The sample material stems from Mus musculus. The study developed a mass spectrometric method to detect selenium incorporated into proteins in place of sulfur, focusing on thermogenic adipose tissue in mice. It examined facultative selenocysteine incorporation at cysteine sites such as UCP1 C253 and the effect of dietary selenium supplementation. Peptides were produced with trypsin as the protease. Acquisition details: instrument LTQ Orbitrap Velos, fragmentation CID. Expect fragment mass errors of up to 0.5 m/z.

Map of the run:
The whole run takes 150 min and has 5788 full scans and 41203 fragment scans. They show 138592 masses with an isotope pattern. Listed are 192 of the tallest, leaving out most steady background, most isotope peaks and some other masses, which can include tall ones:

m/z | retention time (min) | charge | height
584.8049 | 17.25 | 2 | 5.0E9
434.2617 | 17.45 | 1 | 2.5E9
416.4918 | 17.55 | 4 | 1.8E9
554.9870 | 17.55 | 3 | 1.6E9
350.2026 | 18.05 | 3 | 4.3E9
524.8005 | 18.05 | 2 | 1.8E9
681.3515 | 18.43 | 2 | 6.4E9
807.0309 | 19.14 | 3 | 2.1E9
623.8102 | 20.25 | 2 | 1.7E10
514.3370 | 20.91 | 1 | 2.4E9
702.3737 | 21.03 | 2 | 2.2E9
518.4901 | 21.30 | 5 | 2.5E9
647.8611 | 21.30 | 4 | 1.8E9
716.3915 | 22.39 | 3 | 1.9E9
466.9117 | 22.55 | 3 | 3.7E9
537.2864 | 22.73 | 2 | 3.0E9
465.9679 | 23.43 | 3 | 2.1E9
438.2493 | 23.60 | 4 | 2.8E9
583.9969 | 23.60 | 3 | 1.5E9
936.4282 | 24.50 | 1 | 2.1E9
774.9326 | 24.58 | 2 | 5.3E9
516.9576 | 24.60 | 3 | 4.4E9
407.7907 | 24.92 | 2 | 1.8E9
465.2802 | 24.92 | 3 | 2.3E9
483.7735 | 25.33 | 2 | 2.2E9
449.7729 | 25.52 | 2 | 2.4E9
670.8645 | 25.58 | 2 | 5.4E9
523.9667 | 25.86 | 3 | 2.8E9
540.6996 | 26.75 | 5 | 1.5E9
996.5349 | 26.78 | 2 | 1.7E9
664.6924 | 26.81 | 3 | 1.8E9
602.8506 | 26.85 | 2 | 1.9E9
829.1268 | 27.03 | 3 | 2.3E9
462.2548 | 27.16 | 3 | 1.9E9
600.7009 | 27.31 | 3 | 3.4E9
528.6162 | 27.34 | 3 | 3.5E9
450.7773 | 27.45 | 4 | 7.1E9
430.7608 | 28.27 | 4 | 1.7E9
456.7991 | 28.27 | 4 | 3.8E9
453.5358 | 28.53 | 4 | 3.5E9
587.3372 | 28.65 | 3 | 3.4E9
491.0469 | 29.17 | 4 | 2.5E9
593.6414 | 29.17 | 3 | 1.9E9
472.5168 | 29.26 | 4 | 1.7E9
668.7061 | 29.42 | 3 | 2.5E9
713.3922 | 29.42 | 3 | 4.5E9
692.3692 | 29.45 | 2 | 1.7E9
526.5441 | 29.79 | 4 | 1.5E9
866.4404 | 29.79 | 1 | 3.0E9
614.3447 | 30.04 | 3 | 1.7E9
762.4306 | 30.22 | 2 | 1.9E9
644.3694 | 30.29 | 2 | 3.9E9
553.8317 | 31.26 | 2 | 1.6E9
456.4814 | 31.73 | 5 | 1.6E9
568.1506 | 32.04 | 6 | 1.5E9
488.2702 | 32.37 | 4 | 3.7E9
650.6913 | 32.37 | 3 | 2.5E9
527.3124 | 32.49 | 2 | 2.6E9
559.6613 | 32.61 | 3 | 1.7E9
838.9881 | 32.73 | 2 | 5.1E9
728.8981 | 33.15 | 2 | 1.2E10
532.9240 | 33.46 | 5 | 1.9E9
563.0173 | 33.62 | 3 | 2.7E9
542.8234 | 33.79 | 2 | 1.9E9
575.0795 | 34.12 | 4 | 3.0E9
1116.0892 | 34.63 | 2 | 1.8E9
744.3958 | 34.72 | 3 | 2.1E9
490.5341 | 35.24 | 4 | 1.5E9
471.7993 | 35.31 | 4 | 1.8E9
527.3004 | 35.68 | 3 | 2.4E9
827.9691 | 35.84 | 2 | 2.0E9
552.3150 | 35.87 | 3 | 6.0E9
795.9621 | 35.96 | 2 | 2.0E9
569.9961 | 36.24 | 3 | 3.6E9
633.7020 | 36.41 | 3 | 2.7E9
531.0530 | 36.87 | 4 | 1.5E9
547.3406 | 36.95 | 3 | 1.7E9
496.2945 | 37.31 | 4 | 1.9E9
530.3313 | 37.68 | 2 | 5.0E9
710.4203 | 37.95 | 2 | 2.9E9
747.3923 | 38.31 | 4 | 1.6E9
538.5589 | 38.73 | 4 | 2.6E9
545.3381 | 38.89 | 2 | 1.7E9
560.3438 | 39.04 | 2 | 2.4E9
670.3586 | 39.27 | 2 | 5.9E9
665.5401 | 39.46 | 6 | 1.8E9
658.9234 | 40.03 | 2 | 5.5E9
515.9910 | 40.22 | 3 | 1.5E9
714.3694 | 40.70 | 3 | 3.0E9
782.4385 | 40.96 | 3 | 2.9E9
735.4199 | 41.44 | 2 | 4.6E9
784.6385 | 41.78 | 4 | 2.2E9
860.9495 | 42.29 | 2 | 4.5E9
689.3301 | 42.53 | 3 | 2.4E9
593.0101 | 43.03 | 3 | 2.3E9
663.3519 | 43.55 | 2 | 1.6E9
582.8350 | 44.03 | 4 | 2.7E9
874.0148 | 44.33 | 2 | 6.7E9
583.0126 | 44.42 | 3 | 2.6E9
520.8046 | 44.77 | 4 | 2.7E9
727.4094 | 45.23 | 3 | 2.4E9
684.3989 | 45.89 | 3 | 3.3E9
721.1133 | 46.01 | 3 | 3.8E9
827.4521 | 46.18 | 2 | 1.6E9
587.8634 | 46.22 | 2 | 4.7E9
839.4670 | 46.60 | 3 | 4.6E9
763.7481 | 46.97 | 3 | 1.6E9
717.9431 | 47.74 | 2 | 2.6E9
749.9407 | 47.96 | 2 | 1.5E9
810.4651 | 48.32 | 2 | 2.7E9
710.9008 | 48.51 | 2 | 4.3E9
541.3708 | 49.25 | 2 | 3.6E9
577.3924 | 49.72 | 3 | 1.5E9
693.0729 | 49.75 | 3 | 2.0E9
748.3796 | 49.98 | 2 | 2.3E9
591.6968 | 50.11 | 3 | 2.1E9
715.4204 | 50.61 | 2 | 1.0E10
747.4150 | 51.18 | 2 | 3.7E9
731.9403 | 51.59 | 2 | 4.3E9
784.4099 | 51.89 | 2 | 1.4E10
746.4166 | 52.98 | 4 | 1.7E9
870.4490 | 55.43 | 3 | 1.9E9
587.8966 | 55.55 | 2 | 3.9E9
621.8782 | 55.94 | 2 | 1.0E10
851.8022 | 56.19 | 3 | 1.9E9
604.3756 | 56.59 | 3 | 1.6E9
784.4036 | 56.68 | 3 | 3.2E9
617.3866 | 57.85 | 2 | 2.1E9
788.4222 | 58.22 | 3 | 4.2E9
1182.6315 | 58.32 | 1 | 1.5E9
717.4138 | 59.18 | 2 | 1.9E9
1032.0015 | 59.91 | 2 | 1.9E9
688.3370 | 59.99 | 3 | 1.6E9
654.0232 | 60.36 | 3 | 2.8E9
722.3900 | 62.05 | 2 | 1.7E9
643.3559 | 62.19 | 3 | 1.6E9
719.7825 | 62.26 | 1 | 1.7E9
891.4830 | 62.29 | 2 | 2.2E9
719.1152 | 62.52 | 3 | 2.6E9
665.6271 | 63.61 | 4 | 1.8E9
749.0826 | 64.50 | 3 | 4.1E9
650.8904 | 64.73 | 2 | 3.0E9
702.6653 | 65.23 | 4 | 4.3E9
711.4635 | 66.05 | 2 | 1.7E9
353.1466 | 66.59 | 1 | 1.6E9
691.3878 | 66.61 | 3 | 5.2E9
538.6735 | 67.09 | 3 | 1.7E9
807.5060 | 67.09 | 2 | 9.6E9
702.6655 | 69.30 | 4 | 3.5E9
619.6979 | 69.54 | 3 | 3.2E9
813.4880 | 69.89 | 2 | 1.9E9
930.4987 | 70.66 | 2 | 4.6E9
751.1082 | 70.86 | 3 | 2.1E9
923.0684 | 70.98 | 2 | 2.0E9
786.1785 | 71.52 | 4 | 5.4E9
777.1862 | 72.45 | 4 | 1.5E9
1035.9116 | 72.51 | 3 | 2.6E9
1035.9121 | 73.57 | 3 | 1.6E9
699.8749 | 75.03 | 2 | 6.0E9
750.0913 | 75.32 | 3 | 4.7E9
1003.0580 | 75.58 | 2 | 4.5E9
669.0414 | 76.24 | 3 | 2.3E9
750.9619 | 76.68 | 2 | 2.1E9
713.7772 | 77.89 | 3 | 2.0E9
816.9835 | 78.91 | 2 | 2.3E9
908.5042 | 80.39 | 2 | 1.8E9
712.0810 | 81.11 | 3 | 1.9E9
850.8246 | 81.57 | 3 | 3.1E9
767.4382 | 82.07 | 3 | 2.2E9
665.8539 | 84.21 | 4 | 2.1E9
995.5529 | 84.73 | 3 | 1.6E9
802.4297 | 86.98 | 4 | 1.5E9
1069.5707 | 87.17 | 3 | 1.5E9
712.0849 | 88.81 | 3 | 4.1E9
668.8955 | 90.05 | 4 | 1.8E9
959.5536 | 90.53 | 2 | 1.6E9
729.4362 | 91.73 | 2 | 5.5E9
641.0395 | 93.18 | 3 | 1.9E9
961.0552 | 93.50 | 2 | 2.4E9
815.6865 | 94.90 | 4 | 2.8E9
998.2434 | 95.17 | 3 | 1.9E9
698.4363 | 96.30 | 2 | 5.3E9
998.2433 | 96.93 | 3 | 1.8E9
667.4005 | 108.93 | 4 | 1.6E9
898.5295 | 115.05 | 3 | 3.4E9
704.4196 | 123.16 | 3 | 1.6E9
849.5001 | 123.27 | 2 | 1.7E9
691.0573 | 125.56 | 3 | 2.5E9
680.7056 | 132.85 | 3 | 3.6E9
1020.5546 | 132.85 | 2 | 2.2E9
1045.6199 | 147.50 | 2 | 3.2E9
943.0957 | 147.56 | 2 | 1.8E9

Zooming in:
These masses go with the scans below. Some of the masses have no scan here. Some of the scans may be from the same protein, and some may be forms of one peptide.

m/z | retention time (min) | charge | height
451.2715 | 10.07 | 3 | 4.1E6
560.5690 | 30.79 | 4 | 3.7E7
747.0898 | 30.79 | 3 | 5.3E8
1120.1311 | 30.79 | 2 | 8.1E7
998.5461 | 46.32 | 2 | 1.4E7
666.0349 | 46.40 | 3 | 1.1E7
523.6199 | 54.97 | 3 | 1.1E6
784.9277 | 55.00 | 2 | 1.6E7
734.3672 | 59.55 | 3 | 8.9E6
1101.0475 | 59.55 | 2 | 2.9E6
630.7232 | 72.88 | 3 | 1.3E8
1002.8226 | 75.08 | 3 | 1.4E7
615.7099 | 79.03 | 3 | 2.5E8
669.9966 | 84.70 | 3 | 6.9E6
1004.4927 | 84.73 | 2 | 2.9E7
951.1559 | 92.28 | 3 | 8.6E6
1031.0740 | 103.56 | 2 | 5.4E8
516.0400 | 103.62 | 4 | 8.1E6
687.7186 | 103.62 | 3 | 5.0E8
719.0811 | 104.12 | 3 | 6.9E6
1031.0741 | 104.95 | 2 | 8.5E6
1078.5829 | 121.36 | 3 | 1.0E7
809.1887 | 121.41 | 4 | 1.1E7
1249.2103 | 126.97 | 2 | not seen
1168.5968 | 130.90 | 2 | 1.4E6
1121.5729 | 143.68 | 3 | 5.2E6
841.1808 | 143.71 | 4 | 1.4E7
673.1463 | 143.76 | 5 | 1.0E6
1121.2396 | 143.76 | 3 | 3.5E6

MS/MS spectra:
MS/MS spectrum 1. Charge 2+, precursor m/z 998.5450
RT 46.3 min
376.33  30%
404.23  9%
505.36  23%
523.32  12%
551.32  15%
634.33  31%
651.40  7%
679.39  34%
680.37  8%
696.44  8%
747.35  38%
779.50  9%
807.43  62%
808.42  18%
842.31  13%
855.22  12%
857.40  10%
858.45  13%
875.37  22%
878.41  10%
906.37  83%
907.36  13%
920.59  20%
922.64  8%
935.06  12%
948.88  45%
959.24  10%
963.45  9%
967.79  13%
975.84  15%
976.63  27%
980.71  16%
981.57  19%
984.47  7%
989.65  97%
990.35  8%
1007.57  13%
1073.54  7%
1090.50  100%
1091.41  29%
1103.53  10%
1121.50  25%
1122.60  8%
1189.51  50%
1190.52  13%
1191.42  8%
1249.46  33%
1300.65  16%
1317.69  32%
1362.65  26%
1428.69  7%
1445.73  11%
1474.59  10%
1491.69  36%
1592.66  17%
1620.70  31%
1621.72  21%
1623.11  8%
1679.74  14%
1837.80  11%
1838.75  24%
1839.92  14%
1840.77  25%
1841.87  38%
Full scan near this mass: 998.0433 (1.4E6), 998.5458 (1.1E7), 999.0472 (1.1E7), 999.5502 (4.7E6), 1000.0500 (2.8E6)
Ion assignments: 376.33 y1+; 505.36 y2+; 634.33 y3+; 747.35 y4+; 875.37 y5+; 1090.50 y7+; 1189.51 y8+; 1317.69 y9+; 1445.73 y10+; 1679.74 y12+; 404.23 b2+; 551.32 b3+; 679.39 b4+; 807.43 b5+; 906.37 b6+; 1007.57 b7+; 1121.50 b8+; 1249.46 b9+; 1362.65 b10+; 1491.69 b11+; 1620.70 b12+; 857.40 y5-H2O+; 858.45 y5-NH3+; 1073.54 y7-NH3+; 1300.65 y9-NH3+; 1428.69 y10-NH3+; 1103.53 b8-H2O+; 1474.59 b11-NH3+; 523.32 a3+; 651.40 a4+; 878.41 a6+; 1592.66 y11+ or a12+; 989.65 p-H2O++; 680.37 b4+ isotope; 808.42 b5+ isotope; 907.36 b6+ isotope; 1091.41 y7+ isotope; 1122.60 b8+ isotope; 1190.52 y8+ isotope; 1621.72 b12+ isotope
Top candidate: [TMT6plex]-SSFQQVTNQLEEK[TMT6plex]
Probability correct: 0.99
Protein: Golgin subfamily A member 4 (Golga4, Q91VW5)

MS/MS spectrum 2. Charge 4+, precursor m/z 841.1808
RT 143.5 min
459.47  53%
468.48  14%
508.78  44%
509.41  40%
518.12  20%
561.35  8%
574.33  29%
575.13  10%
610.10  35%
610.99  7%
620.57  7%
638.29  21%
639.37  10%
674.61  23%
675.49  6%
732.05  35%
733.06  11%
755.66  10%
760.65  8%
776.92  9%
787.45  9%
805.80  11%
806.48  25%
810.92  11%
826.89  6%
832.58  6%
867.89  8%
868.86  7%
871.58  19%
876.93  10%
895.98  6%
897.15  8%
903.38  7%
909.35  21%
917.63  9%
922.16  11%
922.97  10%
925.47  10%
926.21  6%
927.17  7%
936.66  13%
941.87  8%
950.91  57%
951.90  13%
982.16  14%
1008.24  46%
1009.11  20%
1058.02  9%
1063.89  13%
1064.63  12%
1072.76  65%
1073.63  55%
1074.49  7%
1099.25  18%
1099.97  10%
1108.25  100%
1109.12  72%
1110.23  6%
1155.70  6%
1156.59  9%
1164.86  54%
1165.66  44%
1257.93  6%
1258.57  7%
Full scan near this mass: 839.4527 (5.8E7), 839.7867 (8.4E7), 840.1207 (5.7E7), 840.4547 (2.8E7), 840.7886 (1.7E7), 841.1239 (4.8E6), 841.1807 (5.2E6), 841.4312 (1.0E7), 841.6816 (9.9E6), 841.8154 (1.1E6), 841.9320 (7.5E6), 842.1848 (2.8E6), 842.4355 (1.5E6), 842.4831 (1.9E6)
Ion assignments: 610.10 y5+; 909.35 y7+; 805.80 y13++; 871.58 y14++; 922.16 y15++; 950.91 y16++; 1008.24 y17++; 1072.76 y18++; 1108.25 y19++; 1164.86 y20++; 776.92 y20+++; 1257.93 y22++; 638.29 b4+; 468.48 b7++; 574.33 b9++; 674.61 b11++; 732.05 b12++; 760.65 b13++; 810.92 b14++; 927.17 b16++; 509.41 a3+; 610.99 y5+ isotope; 639.37 b4+ isotope
Top candidate: [TMT6plex]-HGLTPLSVIAEDGTMTSLC[Nethylmaleimide]GDWLQGLHR
Probability correct: 0.99
Protein: Valine--tRNA ligase, mitochondrial (Vars2, Q3U2A8)

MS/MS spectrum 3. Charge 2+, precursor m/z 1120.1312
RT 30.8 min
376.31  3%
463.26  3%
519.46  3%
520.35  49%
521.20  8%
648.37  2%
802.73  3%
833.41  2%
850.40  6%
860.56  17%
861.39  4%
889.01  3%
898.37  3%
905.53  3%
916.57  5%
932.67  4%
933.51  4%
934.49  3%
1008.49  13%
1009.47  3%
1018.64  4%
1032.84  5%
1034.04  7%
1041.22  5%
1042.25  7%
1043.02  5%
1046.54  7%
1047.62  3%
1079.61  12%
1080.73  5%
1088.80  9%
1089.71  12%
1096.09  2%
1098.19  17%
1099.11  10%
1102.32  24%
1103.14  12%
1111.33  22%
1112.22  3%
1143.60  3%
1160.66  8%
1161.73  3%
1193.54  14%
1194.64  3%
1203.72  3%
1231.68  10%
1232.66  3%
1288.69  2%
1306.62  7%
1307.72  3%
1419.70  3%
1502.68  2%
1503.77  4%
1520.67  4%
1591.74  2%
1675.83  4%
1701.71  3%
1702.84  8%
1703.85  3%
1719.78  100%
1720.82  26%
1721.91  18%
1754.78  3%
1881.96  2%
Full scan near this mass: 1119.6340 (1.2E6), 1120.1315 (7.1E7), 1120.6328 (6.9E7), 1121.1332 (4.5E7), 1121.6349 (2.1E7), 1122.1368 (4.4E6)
Ion assignments: 376.31 y1+; 463.26 y2+; 520.35 y3+; 850.40 y6+; 1008.49 y8+; 1079.61 y9+; 1193.54 y10+; 1306.62 y11+; 1419.70 y12+; 1520.67 y13+; 1591.74 y14+; 1754.78 y15+; 648.37 b3+; 933.51 b6+; 1046.54 b7+; 1160.66 b8+; 1231.68 b9+; 1719.78 b14+; 860.56 b14++; 833.41 y6-NH3+; 1502.68 y13-H2O+; 916.57 b6-NH3+; 1143.60 b8-NH3+; 1702.84 b14-NH3+; 905.53 a6+; 1018.64 a7+; 1203.72 a9+; 1111.33 p-H2O++; 521.20 y3+ isotope; 1009.47 y8+ isotope; 1047.62 b7+ isotope; 1080.73 y9+ isotope; 1161.73 b8+ isotope; 1194.64 y10+ isotope; 1232.66 b9+ isotope; 1307.72 y11+ isotope; 1703.85 b14-NH3+ isotope; 1720.82 b14+ isotope
Top candidate: [TMT6plex]-RVYATILNAGTNTDGSK[TMT6plex]
Probability correct: 0.99
Protein: Fatty acid synthase (Fasn, P19096)

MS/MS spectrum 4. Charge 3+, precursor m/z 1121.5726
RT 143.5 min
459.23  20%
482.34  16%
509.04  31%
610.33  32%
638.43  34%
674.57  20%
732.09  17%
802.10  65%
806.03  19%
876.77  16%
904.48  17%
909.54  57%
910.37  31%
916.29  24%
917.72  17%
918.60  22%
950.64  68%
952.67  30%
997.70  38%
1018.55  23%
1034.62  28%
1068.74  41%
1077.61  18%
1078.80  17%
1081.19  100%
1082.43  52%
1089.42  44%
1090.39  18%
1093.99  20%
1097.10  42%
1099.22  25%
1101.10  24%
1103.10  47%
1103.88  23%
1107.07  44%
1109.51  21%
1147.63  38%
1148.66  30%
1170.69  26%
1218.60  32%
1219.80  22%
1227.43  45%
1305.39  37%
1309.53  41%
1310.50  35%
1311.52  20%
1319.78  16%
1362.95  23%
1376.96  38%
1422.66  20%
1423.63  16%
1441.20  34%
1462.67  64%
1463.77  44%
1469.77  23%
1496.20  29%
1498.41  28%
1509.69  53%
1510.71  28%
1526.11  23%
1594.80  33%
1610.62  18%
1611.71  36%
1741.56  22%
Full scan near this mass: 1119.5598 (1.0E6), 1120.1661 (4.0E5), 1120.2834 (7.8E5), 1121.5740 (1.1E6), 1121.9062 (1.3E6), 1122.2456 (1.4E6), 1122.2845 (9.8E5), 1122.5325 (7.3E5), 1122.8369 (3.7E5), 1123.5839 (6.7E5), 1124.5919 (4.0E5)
Ion assignments: 482.34 y4+; 610.33 y5+; 909.54 y7+; 1081.19 y9+; 1309.53 y10+; 1422.66 y11+; 1509.69 y12+; 1610.62 y13+; 806.03 y13++; 1741.56 y14+; 950.64 y16++; 1362.95 y24++; 1469.77 y26++; 1498.41 y27++; 638.43 b4+; 1034.62 b8+; 1147.63 b9+; 1218.60 b10+; 674.57 b11++; 1462.67 b12+; 732.09 b12++; 1227.43 b21++; 1376.96 b23++; 1441.20 b24++; 1526.11 b26++; 802.10 b14-H2O++; 876.77 b15++ or y23+++; 1319.78 a11+ or b22++; 910.37 y7+ isotope; 1148.66 b9+ isotope; 1310.50 y10+ isotope; 1423.63 y11+ isotope; 1463.77 b12+ isotope; 1510.71 y12+ isotope
Top candidate: [TMT6plex]-HGLTPLSVIAEDGTMTSLC[Nethylmaleimide]GDWLQGLHR via the M+1 peak
Probability correct: 0.98
Protein: Valine--tRNA ligase, mitochondrial (Vars2, Q3U2A8)

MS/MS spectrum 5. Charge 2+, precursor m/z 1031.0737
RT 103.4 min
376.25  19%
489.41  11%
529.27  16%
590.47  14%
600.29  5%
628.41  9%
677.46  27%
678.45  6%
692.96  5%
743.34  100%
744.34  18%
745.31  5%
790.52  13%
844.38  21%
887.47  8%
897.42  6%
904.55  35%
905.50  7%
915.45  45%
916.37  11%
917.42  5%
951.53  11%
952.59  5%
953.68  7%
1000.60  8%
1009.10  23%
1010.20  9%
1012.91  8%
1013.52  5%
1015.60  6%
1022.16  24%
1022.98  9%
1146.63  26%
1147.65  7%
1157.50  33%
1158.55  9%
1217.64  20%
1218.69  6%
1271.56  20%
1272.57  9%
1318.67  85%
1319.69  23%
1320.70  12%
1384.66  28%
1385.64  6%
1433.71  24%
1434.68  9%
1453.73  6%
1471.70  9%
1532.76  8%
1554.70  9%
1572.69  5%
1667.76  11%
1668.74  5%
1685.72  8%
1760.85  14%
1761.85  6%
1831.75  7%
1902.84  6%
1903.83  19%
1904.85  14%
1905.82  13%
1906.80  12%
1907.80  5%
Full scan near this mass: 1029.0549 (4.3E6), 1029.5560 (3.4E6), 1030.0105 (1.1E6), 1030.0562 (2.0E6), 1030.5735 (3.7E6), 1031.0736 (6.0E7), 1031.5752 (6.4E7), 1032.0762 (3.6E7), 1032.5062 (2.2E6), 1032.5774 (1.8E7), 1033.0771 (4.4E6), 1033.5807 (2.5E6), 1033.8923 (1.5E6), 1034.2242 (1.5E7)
Ion assignments: 376.25 y1+; 489.41 y2+; 590.47 y3+; 677.46 y4+; 790.52 y5+; 904.55 y6+; 1146.63 y8+; 1217.64 y9+; 1318.67 y10+; 1433.71 y11+; 1532.76 y12+; 1760.85 y13+; 529.27 b2+; 628.41 b3+; 743.34 b4+; 844.38 b5+; 915.45 b6+; 1157.50 b8+; 1271.56 b9+; 1384.66 b10+; 1471.70 b11+; 1572.69 b12+; 1685.72 b13+; 1015.60 y7-H2O+; 897.42 b6-H2O+; 1453.73 b11-H2O+; 1554.70 b12-H2O+; 1667.76 b13-H2O+; 600.29 a3+; 887.47 a6+ or y6-NH3+; 1022.16 p-H2O++; 678.45 y4+ isotope; 744.34 b4+ isotope; 905.50 y6+ isotope; 916.37 b6+ isotope; 1147.65 y8+ isotope; 1158.55 b8+ isotope; 1218.69 y9+ isotope; 1272.57 b9+ isotope; 1319.69 y10+ isotope; 1385.64 b10+ isotope; 1434.68 y11+ isotope; 1761.85 y13+ isotope
Top candidate: [TMT6plex]-AC[Nethylmaleimide]VDTALENLSTLK[TMT6plex]
Probability correct: 0.99
Protein: Fatty acid synthase (Fasn, P19096)

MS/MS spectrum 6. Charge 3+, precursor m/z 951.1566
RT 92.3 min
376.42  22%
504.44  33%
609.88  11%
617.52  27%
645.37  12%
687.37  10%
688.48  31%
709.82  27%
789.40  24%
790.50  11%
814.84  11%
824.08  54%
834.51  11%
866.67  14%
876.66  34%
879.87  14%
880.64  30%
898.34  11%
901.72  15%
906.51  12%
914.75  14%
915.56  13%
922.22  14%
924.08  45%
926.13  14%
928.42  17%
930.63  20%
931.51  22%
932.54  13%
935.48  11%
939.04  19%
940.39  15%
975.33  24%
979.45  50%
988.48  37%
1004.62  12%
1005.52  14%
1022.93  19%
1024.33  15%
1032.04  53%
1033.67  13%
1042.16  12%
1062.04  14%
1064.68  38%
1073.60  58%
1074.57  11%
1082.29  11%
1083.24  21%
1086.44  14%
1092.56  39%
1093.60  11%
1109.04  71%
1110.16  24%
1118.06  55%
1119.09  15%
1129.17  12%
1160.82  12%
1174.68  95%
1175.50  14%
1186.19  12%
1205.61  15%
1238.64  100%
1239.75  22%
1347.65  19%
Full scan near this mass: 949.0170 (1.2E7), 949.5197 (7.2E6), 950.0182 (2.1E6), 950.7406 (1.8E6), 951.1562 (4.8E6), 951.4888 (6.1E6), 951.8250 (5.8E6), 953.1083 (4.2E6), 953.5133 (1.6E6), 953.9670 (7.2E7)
Ion assignments: 376.42 y1+; 504.44 y2+; 617.52 y3+; 688.48 y4+; 789.40 y5+; 876.66 y6+; 1005.52 y7+; 1092.56 y8+; 1205.61 y9+; 1064.68 y16++; 609.88 b8++; 645.37 b9++; 709.82 b10++; 824.08 b11++; 880.64 b12++; 924.08 b13++; 988.48 b14++; 1032.04 b15++; 1118.06 b17++; 1174.68 b18++; 1073.60 b16-H2O++; 930.63 a6+; 790.50 y5+ isotope; 1093.60 y8+ isotope
Top candidate: [TMT6plex]-FVFTPHMEAEC[Nethylmaleimide]LSESTALQK[TMT6plex]
Probability correct: 0.99
Protein: Fatty acid synthase (Fasn, P19096)

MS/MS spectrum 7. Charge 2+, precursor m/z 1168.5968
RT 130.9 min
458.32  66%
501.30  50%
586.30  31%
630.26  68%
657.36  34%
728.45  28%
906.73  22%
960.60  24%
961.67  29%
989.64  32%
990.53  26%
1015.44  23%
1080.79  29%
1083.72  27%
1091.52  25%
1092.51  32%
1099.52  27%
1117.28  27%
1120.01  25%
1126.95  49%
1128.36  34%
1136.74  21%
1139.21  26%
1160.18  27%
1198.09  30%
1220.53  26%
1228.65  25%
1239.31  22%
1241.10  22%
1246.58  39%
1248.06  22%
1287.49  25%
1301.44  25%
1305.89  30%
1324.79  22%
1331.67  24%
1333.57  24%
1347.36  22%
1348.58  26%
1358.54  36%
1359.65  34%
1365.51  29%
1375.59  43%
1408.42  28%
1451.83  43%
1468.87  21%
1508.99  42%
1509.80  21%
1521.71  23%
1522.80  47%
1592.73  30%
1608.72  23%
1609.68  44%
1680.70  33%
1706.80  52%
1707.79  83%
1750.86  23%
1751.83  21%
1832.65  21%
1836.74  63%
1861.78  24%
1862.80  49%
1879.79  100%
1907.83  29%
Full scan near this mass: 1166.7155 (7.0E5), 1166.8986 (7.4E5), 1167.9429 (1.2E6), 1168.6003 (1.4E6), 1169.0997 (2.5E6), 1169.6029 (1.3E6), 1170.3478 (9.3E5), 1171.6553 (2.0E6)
Ion assignments: 501.30 y5+; 630.26 y6+; 989.64 y9+; 1358.54 y12+; 1521.71 y13+; 1608.72 y14+; 1750.86 y16+; 458.32 b2+; 586.30 b3+; 657.36 b4+; 728.45 b5+; 1091.52 b8+; 1706.80 b13+; 1099.52 y10-H2O+; 1861.78 y17-NH3+; 960.60 b7-H2O+; 990.53 y9+ isotope; 1359.65 y12+ isotope; 1751.83 y16+ isotope
Top candidate: [TMT6plex]-LDQAASYLQQLMDEAPSAR
Probability correct: 0.99
Protein: Valine--tRNA ligase, mitochondrial (Vars2, Q3U2A8)

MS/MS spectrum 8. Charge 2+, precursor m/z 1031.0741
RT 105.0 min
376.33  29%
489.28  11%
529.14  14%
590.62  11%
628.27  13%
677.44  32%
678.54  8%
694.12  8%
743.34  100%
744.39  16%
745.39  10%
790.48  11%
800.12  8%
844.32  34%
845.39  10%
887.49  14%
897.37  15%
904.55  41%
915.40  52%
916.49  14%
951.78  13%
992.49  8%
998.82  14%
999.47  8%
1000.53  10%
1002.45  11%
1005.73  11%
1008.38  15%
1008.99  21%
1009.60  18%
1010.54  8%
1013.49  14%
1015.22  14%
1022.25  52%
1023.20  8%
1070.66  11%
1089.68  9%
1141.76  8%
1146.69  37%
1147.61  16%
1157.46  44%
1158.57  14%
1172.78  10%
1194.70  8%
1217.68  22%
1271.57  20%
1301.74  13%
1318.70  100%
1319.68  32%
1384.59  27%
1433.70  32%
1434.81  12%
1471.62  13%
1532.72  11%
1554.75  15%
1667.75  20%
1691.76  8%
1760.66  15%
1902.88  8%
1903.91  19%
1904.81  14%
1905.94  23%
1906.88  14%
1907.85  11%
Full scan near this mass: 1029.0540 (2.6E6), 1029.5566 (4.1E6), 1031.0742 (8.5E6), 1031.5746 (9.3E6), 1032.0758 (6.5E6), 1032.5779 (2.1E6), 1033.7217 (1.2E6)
Same precursor as scan 5, but 2 min later. The peaks in common include that scan's y4+, y5+, y6+, y8+, y9+, y10+, y11+ and y12+.
Ion assignments: 376.33 y1+; 489.28 y2+; 677.44 y4+; 790.48 y5+; 904.55 y6+; 1146.69 y8+; 1217.68 y9+; 1318.70 y10+; 1433.70 y11+; 1532.72 y12+; 529.14 b2+; 628.27 b3+; 743.34 b4+; 844.32 b5+; 915.40 b6+; 1157.46 b8+; 1271.57 b9+; 1384.59 b10+; 1471.62 b11+; 1301.74 y10-NH3+; 897.37 b6-H2O+; 1554.75 b12-H2O+; 1667.75 b13-H2O+; 1000.53 a7+; 887.49 y6-NH3+ or a6+; 1022.25 p-H2O++; 678.54 y4+ isotope; 744.39 b4+ isotope; 845.39 b5+ isotope; 916.49 b6+ isotope; 1147.61 y8+ isotope; 1158.57 b8+ isotope; 1319.68 y10+ isotope; 1434.81 y11+ isotope
Top candidate: [TMT6plex]-AC[Nethylmaleimide]VDTALENLSTLK[TMT6plex]
Probability correct: 0.99
Protein: Fatty acid synthase (Fasn, P19096)

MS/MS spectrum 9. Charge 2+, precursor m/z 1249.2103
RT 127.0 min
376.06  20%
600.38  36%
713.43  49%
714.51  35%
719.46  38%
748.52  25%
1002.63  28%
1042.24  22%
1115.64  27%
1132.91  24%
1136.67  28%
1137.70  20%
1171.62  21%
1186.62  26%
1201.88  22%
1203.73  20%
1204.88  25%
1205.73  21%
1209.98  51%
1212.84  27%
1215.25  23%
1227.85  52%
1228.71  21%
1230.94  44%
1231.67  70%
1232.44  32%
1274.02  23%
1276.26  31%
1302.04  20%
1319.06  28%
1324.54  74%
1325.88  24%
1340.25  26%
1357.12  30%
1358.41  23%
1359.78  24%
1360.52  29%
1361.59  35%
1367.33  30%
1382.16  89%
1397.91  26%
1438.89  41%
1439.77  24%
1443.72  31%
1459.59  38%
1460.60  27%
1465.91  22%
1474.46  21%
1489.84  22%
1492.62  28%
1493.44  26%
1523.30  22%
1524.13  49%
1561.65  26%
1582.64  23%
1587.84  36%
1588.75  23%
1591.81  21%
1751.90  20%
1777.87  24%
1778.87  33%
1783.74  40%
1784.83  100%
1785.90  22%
Ion assignments: 376.06 y1+; 719.46 y5+; 1360.52 y10+; 1459.59 y11+; 1587.84 y13+; 1783.74 y15+; 600.38 b4+; 713.43 b5+; 1136.67 b10+; 1591.81 b13+; 1777.87 b15+; 1115.64 y8-H2O+; 1231.67 b11-H2O+; 1137.70 b10+ isotope; 1460.60 y11+ isotope; 1588.75 y13+ isotope
Top candidate: [TMT6plex]-ISLGLPVGAVINC[Nethylmaleimide]ADNTGAK[TMT6plex] via the M+1 peak
Probability correct: 0.80
Protein: Large ribosomal subunit protein uL14 (Rpl23, P62830), if the peptide is right

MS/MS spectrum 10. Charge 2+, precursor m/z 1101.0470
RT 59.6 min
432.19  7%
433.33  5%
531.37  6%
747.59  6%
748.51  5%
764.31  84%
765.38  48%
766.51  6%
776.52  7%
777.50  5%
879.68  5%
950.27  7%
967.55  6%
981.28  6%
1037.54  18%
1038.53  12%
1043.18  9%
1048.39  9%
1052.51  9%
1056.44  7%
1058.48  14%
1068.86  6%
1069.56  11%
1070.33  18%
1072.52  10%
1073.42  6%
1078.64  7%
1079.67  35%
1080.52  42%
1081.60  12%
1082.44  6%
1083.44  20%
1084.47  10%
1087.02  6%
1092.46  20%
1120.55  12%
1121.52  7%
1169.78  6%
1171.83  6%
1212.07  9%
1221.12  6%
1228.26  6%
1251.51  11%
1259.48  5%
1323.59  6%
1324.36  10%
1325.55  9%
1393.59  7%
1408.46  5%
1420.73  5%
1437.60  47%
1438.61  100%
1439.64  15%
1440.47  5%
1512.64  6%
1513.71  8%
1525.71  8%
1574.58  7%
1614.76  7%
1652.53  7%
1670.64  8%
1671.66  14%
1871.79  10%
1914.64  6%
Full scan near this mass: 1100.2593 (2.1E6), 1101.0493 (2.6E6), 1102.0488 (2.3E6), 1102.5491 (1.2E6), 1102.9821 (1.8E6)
Ion assignments: 764.31 y6+; 950.27 y8+; 1324.36 y11+; 1512.64 y13+; 1670.64 y15+; 432.19 b2+; 531.37 b3+; 776.52 b6+; 1120.55 b9+; 1251.51 b10+; 1437.60 b12+; 1408.46 y12-NH3+; 765.38 y6+ isotope; 1121.52 b9+ isotope; 1325.55 y11+ isotope
Top candidate: [TMT6plex]-TTVGTSTGWMADSPYELR
Probability correct: 0.99
Protein: Neutral alpha-glucosidase C (Ganc, Q8BVW0)

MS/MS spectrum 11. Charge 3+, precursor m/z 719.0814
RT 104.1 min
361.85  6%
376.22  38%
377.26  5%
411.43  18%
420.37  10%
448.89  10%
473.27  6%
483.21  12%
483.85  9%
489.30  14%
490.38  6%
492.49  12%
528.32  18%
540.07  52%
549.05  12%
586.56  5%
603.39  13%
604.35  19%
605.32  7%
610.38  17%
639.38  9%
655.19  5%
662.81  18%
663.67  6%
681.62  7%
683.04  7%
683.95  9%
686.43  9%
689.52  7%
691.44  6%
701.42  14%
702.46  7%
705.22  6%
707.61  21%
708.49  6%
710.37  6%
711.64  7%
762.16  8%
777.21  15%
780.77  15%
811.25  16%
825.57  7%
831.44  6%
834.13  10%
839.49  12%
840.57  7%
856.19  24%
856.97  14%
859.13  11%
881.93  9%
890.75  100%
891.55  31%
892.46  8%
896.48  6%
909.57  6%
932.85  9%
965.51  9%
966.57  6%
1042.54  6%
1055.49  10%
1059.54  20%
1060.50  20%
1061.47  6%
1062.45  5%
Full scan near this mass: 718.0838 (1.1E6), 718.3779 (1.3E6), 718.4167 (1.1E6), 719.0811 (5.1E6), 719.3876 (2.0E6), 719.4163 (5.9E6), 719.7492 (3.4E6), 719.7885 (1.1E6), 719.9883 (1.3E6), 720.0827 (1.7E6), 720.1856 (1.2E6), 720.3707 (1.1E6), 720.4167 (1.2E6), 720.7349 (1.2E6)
Ion assignments: 376.22 y1+; 489.30 y2+; 603.39 y3+; 831.44 y5+; 1059.54 y6+; 639.38 b5+; 839.49 b7+; 896.48 b8+; 448.89 b8++; 492.49 b9++; 549.05 b10++; 662.81 b11++; 777.21 b13++; 834.13 b14++; 890.75 b15++; 1042.54 y6-NH3+; 965.51 b9-H2O+; 483.21 b9-H2O++; 540.07 b10-H2O++; 377.26 y1+ isotope; 490.38 y2+ isotope; 840.57 b7+ isotope; 966.57 b9-H2O+ isotope
Top candidate: [TMT6plex]-APAVATVGSIC[Nethylmaleimide]DLNLK[TMT6plex]
Probability correct: 0.90
Protein: Filamin-B (Flnb, Q80X90)

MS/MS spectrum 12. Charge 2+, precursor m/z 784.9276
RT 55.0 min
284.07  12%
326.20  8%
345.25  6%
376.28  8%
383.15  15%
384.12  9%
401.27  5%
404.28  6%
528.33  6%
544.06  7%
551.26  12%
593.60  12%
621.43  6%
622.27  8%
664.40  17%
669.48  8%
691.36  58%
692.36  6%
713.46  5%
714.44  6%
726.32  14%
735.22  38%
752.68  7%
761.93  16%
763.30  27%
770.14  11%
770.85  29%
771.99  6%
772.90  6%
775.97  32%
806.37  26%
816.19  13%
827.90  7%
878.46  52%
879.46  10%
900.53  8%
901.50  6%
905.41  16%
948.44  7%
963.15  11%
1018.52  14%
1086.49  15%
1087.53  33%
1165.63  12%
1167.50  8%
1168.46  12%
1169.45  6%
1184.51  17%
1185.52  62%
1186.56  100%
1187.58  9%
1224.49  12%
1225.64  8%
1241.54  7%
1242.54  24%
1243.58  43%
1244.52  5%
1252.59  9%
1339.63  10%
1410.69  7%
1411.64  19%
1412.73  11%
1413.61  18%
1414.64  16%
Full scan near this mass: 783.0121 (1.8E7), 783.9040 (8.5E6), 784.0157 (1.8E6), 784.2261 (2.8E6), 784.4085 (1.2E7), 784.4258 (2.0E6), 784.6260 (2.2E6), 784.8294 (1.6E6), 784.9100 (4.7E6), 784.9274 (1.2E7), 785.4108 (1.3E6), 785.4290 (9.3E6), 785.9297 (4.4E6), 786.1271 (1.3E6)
Ion assignments: 691.36 y3+; 806.37 y4+; 905.41 y5+; 1018.52 y6+; 1165.63 y7+; 1252.59 y8+; 404.28 b2+; 551.26 b3+; 664.40 b4+; 763.30 b5+; 878.46 b6+; 775.97 p-H2O++; 692.36 y3+ isotope; 879.46 b6+ isotope
Top candidate: [TMT6plex]-SSFLVDC[Nethylmaleimide]SK[TMT6plex]
Probability correct: 0.99
Protein: Filamin-B (Flnb, Q80X90)

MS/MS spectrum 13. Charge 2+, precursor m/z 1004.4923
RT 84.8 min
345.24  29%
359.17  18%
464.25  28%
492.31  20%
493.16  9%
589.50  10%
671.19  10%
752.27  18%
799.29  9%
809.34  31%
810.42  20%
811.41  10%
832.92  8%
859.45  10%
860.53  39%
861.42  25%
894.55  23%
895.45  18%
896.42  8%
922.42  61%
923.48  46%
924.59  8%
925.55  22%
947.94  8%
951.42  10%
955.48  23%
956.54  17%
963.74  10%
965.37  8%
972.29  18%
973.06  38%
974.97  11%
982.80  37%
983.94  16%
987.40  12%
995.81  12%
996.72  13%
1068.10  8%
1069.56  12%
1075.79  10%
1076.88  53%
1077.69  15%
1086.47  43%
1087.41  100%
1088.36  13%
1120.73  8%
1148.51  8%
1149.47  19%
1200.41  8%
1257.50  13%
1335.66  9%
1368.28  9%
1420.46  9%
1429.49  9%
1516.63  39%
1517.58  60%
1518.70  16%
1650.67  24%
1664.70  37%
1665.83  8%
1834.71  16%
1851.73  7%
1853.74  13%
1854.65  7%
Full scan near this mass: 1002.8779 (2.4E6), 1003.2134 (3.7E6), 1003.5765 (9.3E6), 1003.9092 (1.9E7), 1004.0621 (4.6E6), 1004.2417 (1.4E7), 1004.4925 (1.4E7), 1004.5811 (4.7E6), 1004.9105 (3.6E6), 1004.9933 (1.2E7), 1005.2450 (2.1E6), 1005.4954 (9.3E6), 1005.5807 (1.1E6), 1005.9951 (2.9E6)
Ion assignments: 359.17 y3+; 860.53 y7+; 1086.47 y9+; 1516.63 y13+; 345.24 b1+; 492.31 b2+; 589.50 b3+; 752.27 b4+; 809.34 b5+; 922.42 b6+; 1148.51 b8+; 972.29 y8-NH3+; 464.25 a2+; 894.55 a6+; 493.16 b2+ isotope; 810.42 b5+ isotope; 861.42 y7+ isotope; 923.48 b6+ isotope
Top candidate: [TMT6plex]-DFPYGIPEC[Nethylmaleimide]GTDALR
Probability correct: 0.99
Protein: Valine--tRNA ligase, mitochondrial (Vars2, Q3U2A8)

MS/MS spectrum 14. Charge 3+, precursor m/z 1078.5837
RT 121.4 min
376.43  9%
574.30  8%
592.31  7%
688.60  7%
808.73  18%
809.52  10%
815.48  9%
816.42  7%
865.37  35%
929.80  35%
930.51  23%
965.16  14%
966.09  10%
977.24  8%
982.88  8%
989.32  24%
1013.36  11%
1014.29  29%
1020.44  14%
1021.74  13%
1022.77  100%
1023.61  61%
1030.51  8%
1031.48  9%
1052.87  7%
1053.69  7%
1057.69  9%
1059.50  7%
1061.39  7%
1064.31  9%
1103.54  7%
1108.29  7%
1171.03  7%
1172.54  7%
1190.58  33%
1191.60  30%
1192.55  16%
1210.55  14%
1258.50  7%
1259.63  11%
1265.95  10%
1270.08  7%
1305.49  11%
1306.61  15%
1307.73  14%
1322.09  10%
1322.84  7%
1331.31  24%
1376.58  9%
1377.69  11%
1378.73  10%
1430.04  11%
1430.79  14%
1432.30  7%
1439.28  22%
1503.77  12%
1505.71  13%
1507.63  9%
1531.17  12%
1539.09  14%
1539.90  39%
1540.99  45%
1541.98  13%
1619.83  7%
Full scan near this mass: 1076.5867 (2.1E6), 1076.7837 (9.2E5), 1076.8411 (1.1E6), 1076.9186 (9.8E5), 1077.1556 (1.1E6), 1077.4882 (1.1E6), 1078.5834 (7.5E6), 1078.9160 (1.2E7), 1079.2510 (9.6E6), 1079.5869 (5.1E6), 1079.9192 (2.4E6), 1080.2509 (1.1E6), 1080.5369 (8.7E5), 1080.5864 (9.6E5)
Ion assignments: 376.43 y1+; 592.31 y3+; 1020.44 y6+; 1190.58 y8+; 1305.49 y9+; 1376.58 y10+; 1505.71 y11+; 1052.87 y14++; 1210.55 y17++; 930.51 y20+++; 815.48 b5+; 1030.51 b7+; 1258.50 b9+; 808.73 b10++; 865.37 b11++; 929.80 b12++; 965.16 b13++; 1022.77 b14++; 1430.04 b21++; 1059.50 y7-H2O+; 1172.54 y8-H2O+; 1191.60 y8+ isotope
Top candidate: [TMT6plex]-ESQLQSQVEK[TMT6plex]LEADLGC[Nethylmaleimide]SLSEK[TMT6plex]
Probability correct: 0.99
Protein: Golgin subfamily A member 4 (Golga4, Q91VW5)

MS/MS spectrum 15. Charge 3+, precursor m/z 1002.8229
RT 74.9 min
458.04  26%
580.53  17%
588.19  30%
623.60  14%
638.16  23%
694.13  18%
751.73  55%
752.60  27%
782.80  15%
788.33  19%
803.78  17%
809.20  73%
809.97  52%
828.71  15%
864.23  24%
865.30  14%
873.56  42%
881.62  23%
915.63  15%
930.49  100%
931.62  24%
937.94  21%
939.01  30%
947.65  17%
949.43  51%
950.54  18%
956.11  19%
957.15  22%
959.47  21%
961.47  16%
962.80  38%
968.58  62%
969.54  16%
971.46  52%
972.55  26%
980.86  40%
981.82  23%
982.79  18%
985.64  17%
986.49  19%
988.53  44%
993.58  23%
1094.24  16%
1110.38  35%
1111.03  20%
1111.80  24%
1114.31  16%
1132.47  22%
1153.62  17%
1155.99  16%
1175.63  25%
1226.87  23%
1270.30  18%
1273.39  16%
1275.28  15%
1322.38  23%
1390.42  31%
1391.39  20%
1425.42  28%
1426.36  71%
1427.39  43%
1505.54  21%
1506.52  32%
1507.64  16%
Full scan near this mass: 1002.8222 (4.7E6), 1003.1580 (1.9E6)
Ion assignments: 788.33 y6+; 1390.42 y10+; 1505.54 y11+; 1275.28 y18++; 588.19 b6++; 694.13 b8++; 751.73 b9++; 809.20 b10++; 939.01 b12++; 1110.38 b14++; 1114.31 y8-NH3+; 993.58 b5-H2O+; 864.23 b11-H2O++; 458.04 b4++ or b2+; 1391.39 y10+ isotope
Top candidate: [TMT6plex]-VEVK[TMT6plex]PYVLDDQMC[Nethylmaleimide]DEC[Nethylmaleimide]QGAR
Probability correct: 0.90
Protein: Cytoplasmic polyadenylation element-binding protein 2 (Cpeb2, Q812E0)

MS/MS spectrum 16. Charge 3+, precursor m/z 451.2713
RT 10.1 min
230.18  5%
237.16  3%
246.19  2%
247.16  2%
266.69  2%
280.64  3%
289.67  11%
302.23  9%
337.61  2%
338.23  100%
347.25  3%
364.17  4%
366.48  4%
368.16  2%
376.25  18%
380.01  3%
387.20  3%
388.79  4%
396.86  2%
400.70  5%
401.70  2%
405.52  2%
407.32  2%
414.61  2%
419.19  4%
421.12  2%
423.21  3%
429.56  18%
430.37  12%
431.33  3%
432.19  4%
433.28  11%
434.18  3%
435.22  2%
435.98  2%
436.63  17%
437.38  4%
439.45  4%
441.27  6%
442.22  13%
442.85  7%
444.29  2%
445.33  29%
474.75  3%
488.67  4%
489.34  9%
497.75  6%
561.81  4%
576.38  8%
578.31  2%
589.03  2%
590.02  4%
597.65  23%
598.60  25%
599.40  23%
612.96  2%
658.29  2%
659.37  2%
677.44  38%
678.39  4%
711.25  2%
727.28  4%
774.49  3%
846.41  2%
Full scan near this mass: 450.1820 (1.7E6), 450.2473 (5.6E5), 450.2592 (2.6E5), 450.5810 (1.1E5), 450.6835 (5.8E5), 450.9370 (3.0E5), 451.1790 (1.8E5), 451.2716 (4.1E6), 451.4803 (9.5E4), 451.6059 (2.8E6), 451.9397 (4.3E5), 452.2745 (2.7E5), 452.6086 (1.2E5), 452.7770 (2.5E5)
Ion assignments: 376.25 y1+; 489.34 y2+; 576.38 y3+; 677.44 y4+; 338.23 b4++; 678.39 y4+ isotope
Top candidate: [TMT6plex]-SRSDTSLK[TMT6plex]
Probability correct: 0.99
Protein: Fatty acid synthase (Fasn, P19096)

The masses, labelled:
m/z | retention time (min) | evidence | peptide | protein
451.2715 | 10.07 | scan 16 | [TMT6plex]-SRSDTSLK[TMT6plex] | Fasn
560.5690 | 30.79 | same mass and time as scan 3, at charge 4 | [TMT6plex]-RVYATILNAGTNTDGSK[TMT6plex] | Fasn
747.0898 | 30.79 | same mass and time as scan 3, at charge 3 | [TMT6plex]-RVYATILNAGTNTDGSK[TMT6plex] | Fasn
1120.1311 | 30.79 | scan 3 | [TMT6plex]-RVYATILNAGTNTDGSK[TMT6plex] | Fasn
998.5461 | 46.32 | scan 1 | [TMT6plex]-SSFQQVTNQLEEK[TMT6plex] | Golga4
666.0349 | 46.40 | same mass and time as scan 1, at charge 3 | [TMT6plex]-SSFQQVTNQLEEK[TMT6plex] | Golga4
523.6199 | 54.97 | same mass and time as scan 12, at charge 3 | [TMT6plex]-SSFLVDC[Nethylmaleimide]SK[TMT6plex] | Flnb
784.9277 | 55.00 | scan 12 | [TMT6plex]-SSFLVDC[Nethylmaleimide]SK[TMT6plex] | Flnb
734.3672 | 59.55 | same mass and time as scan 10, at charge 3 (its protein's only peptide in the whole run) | [TMT6plex]-TTVGTSTGWMADSPYELR | Ganc (rests on one peptide)
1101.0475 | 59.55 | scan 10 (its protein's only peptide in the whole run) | [TMT6plex]-TTVGTSTGWMADSPYELR | Ganc (rests on one peptide)
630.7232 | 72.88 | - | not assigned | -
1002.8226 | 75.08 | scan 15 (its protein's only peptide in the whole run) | [TMT6plex]-VEVK[TMT6plex]PYVLDDQMC[Nethylmaleimide]DEC[Nethylmaleimide]QGAR | Cpeb2 (rests on one peptide)
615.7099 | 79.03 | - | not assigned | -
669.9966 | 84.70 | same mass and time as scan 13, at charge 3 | [TMT6plex]-DFPYGIPEC[Nethylmaleimide]GTDALR | Vars2
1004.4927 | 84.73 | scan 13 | [TMT6plex]-DFPYGIPEC[Nethylmaleimide]GTDALR | Vars2
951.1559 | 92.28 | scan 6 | [TMT6plex]-FVFTPHMEAEC[Nethylmaleimide]LSESTALQK[TMT6plex] | Fasn
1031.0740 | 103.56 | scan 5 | [TMT6plex]-AC[Nethylmaleimide]VDTALENLSTLK[TMT6plex] | Fasn
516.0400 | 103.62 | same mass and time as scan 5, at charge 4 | [TMT6plex]-AC[Nethylmaleimide]VDTALENLSTLK[TMT6plex] | Fasn
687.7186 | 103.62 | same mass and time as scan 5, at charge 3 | [TMT6plex]-AC[Nethylmaleimide]VDTALENLSTLK[TMT6plex] | Fasn
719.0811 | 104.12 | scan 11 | [TMT6plex]-APAVATVGSIC[Nethylmaleimide]DLNLK[TMT6plex] | Flnb
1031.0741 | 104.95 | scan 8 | [TMT6plex]-AC[Nethylmaleimide]VDTALENLSTLK[TMT6plex] | Fasn
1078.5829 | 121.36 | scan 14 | [TMT6plex]-ESQLQSQVEK[TMT6plex]LEADLGC[Nethylmaleimide]SLSEK[TMT6plex] | Golga4
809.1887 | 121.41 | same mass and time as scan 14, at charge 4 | [TMT6plex]-ESQLQSQVEK[TMT6plex]LEADLGC[Nethylmaleimide]SLSEK[TMT6plex] | Golga4
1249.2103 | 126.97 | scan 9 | [TMT6plex]-ISLGLPVGAVINC[Nethylmaleimide]ADNTGAK[TMT6plex] via the M+1 peak (uncertain) | Rpl23, if the peptide is right
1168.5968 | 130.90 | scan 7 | [TMT6plex]-LDQAASYLQQLMDEAPSAR | Vars2
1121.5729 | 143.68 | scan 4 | [TMT6plex]-HGLTPLSVIAEDGTMTSLC[Nethylmaleimide]GDWLQGLHR via the M+1 peak | Vars2
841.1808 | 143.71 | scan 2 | [TMT6plex]-HGLTPLSVIAEDGTMTSLC[Nethylmaleimide]GDWLQGLHR | Vars2
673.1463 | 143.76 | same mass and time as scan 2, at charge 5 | [TMT6plex]-HGLTPLSVIAEDGTMTSLC[Nethylmaleimide]GDWLQGLHR | Vars2
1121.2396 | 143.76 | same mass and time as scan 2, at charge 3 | [TMT6plex]-HGLTPLSVIAEDGTMTSLC[Nethylmaleimide]GDWLQGLHR | Vars2

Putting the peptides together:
- Scans 1 and 14: 2 peptides of Golgin subfamily A member 4 (Golga4, Q91VW5). These scans cover residues 1144-1165 and 1305-1317 of its 2238 residues.
- Scans 2, 4, 7 and 13: 3 peptides of Valine--tRNA ligase, mitochondrial (Vars2, Q3U2A8). These scans cover residues 408-435, 706-720 and 1040-1058 of its 1060 residues.
- Scans 3, 5, 6, 8 and 16: 4 peptides of Fatty acid synthase (Fasn, P19096). These scans cover residues 241-257, 1118-1137, 1221-1234 and 2199-2206 of its 2504 residues.
- Scans 11 and 12: 2 peptides of Filamin-B (Flnb, Q80X90). These scans cover residues 2105-2120 and 2531-2539 of its 2602 residues.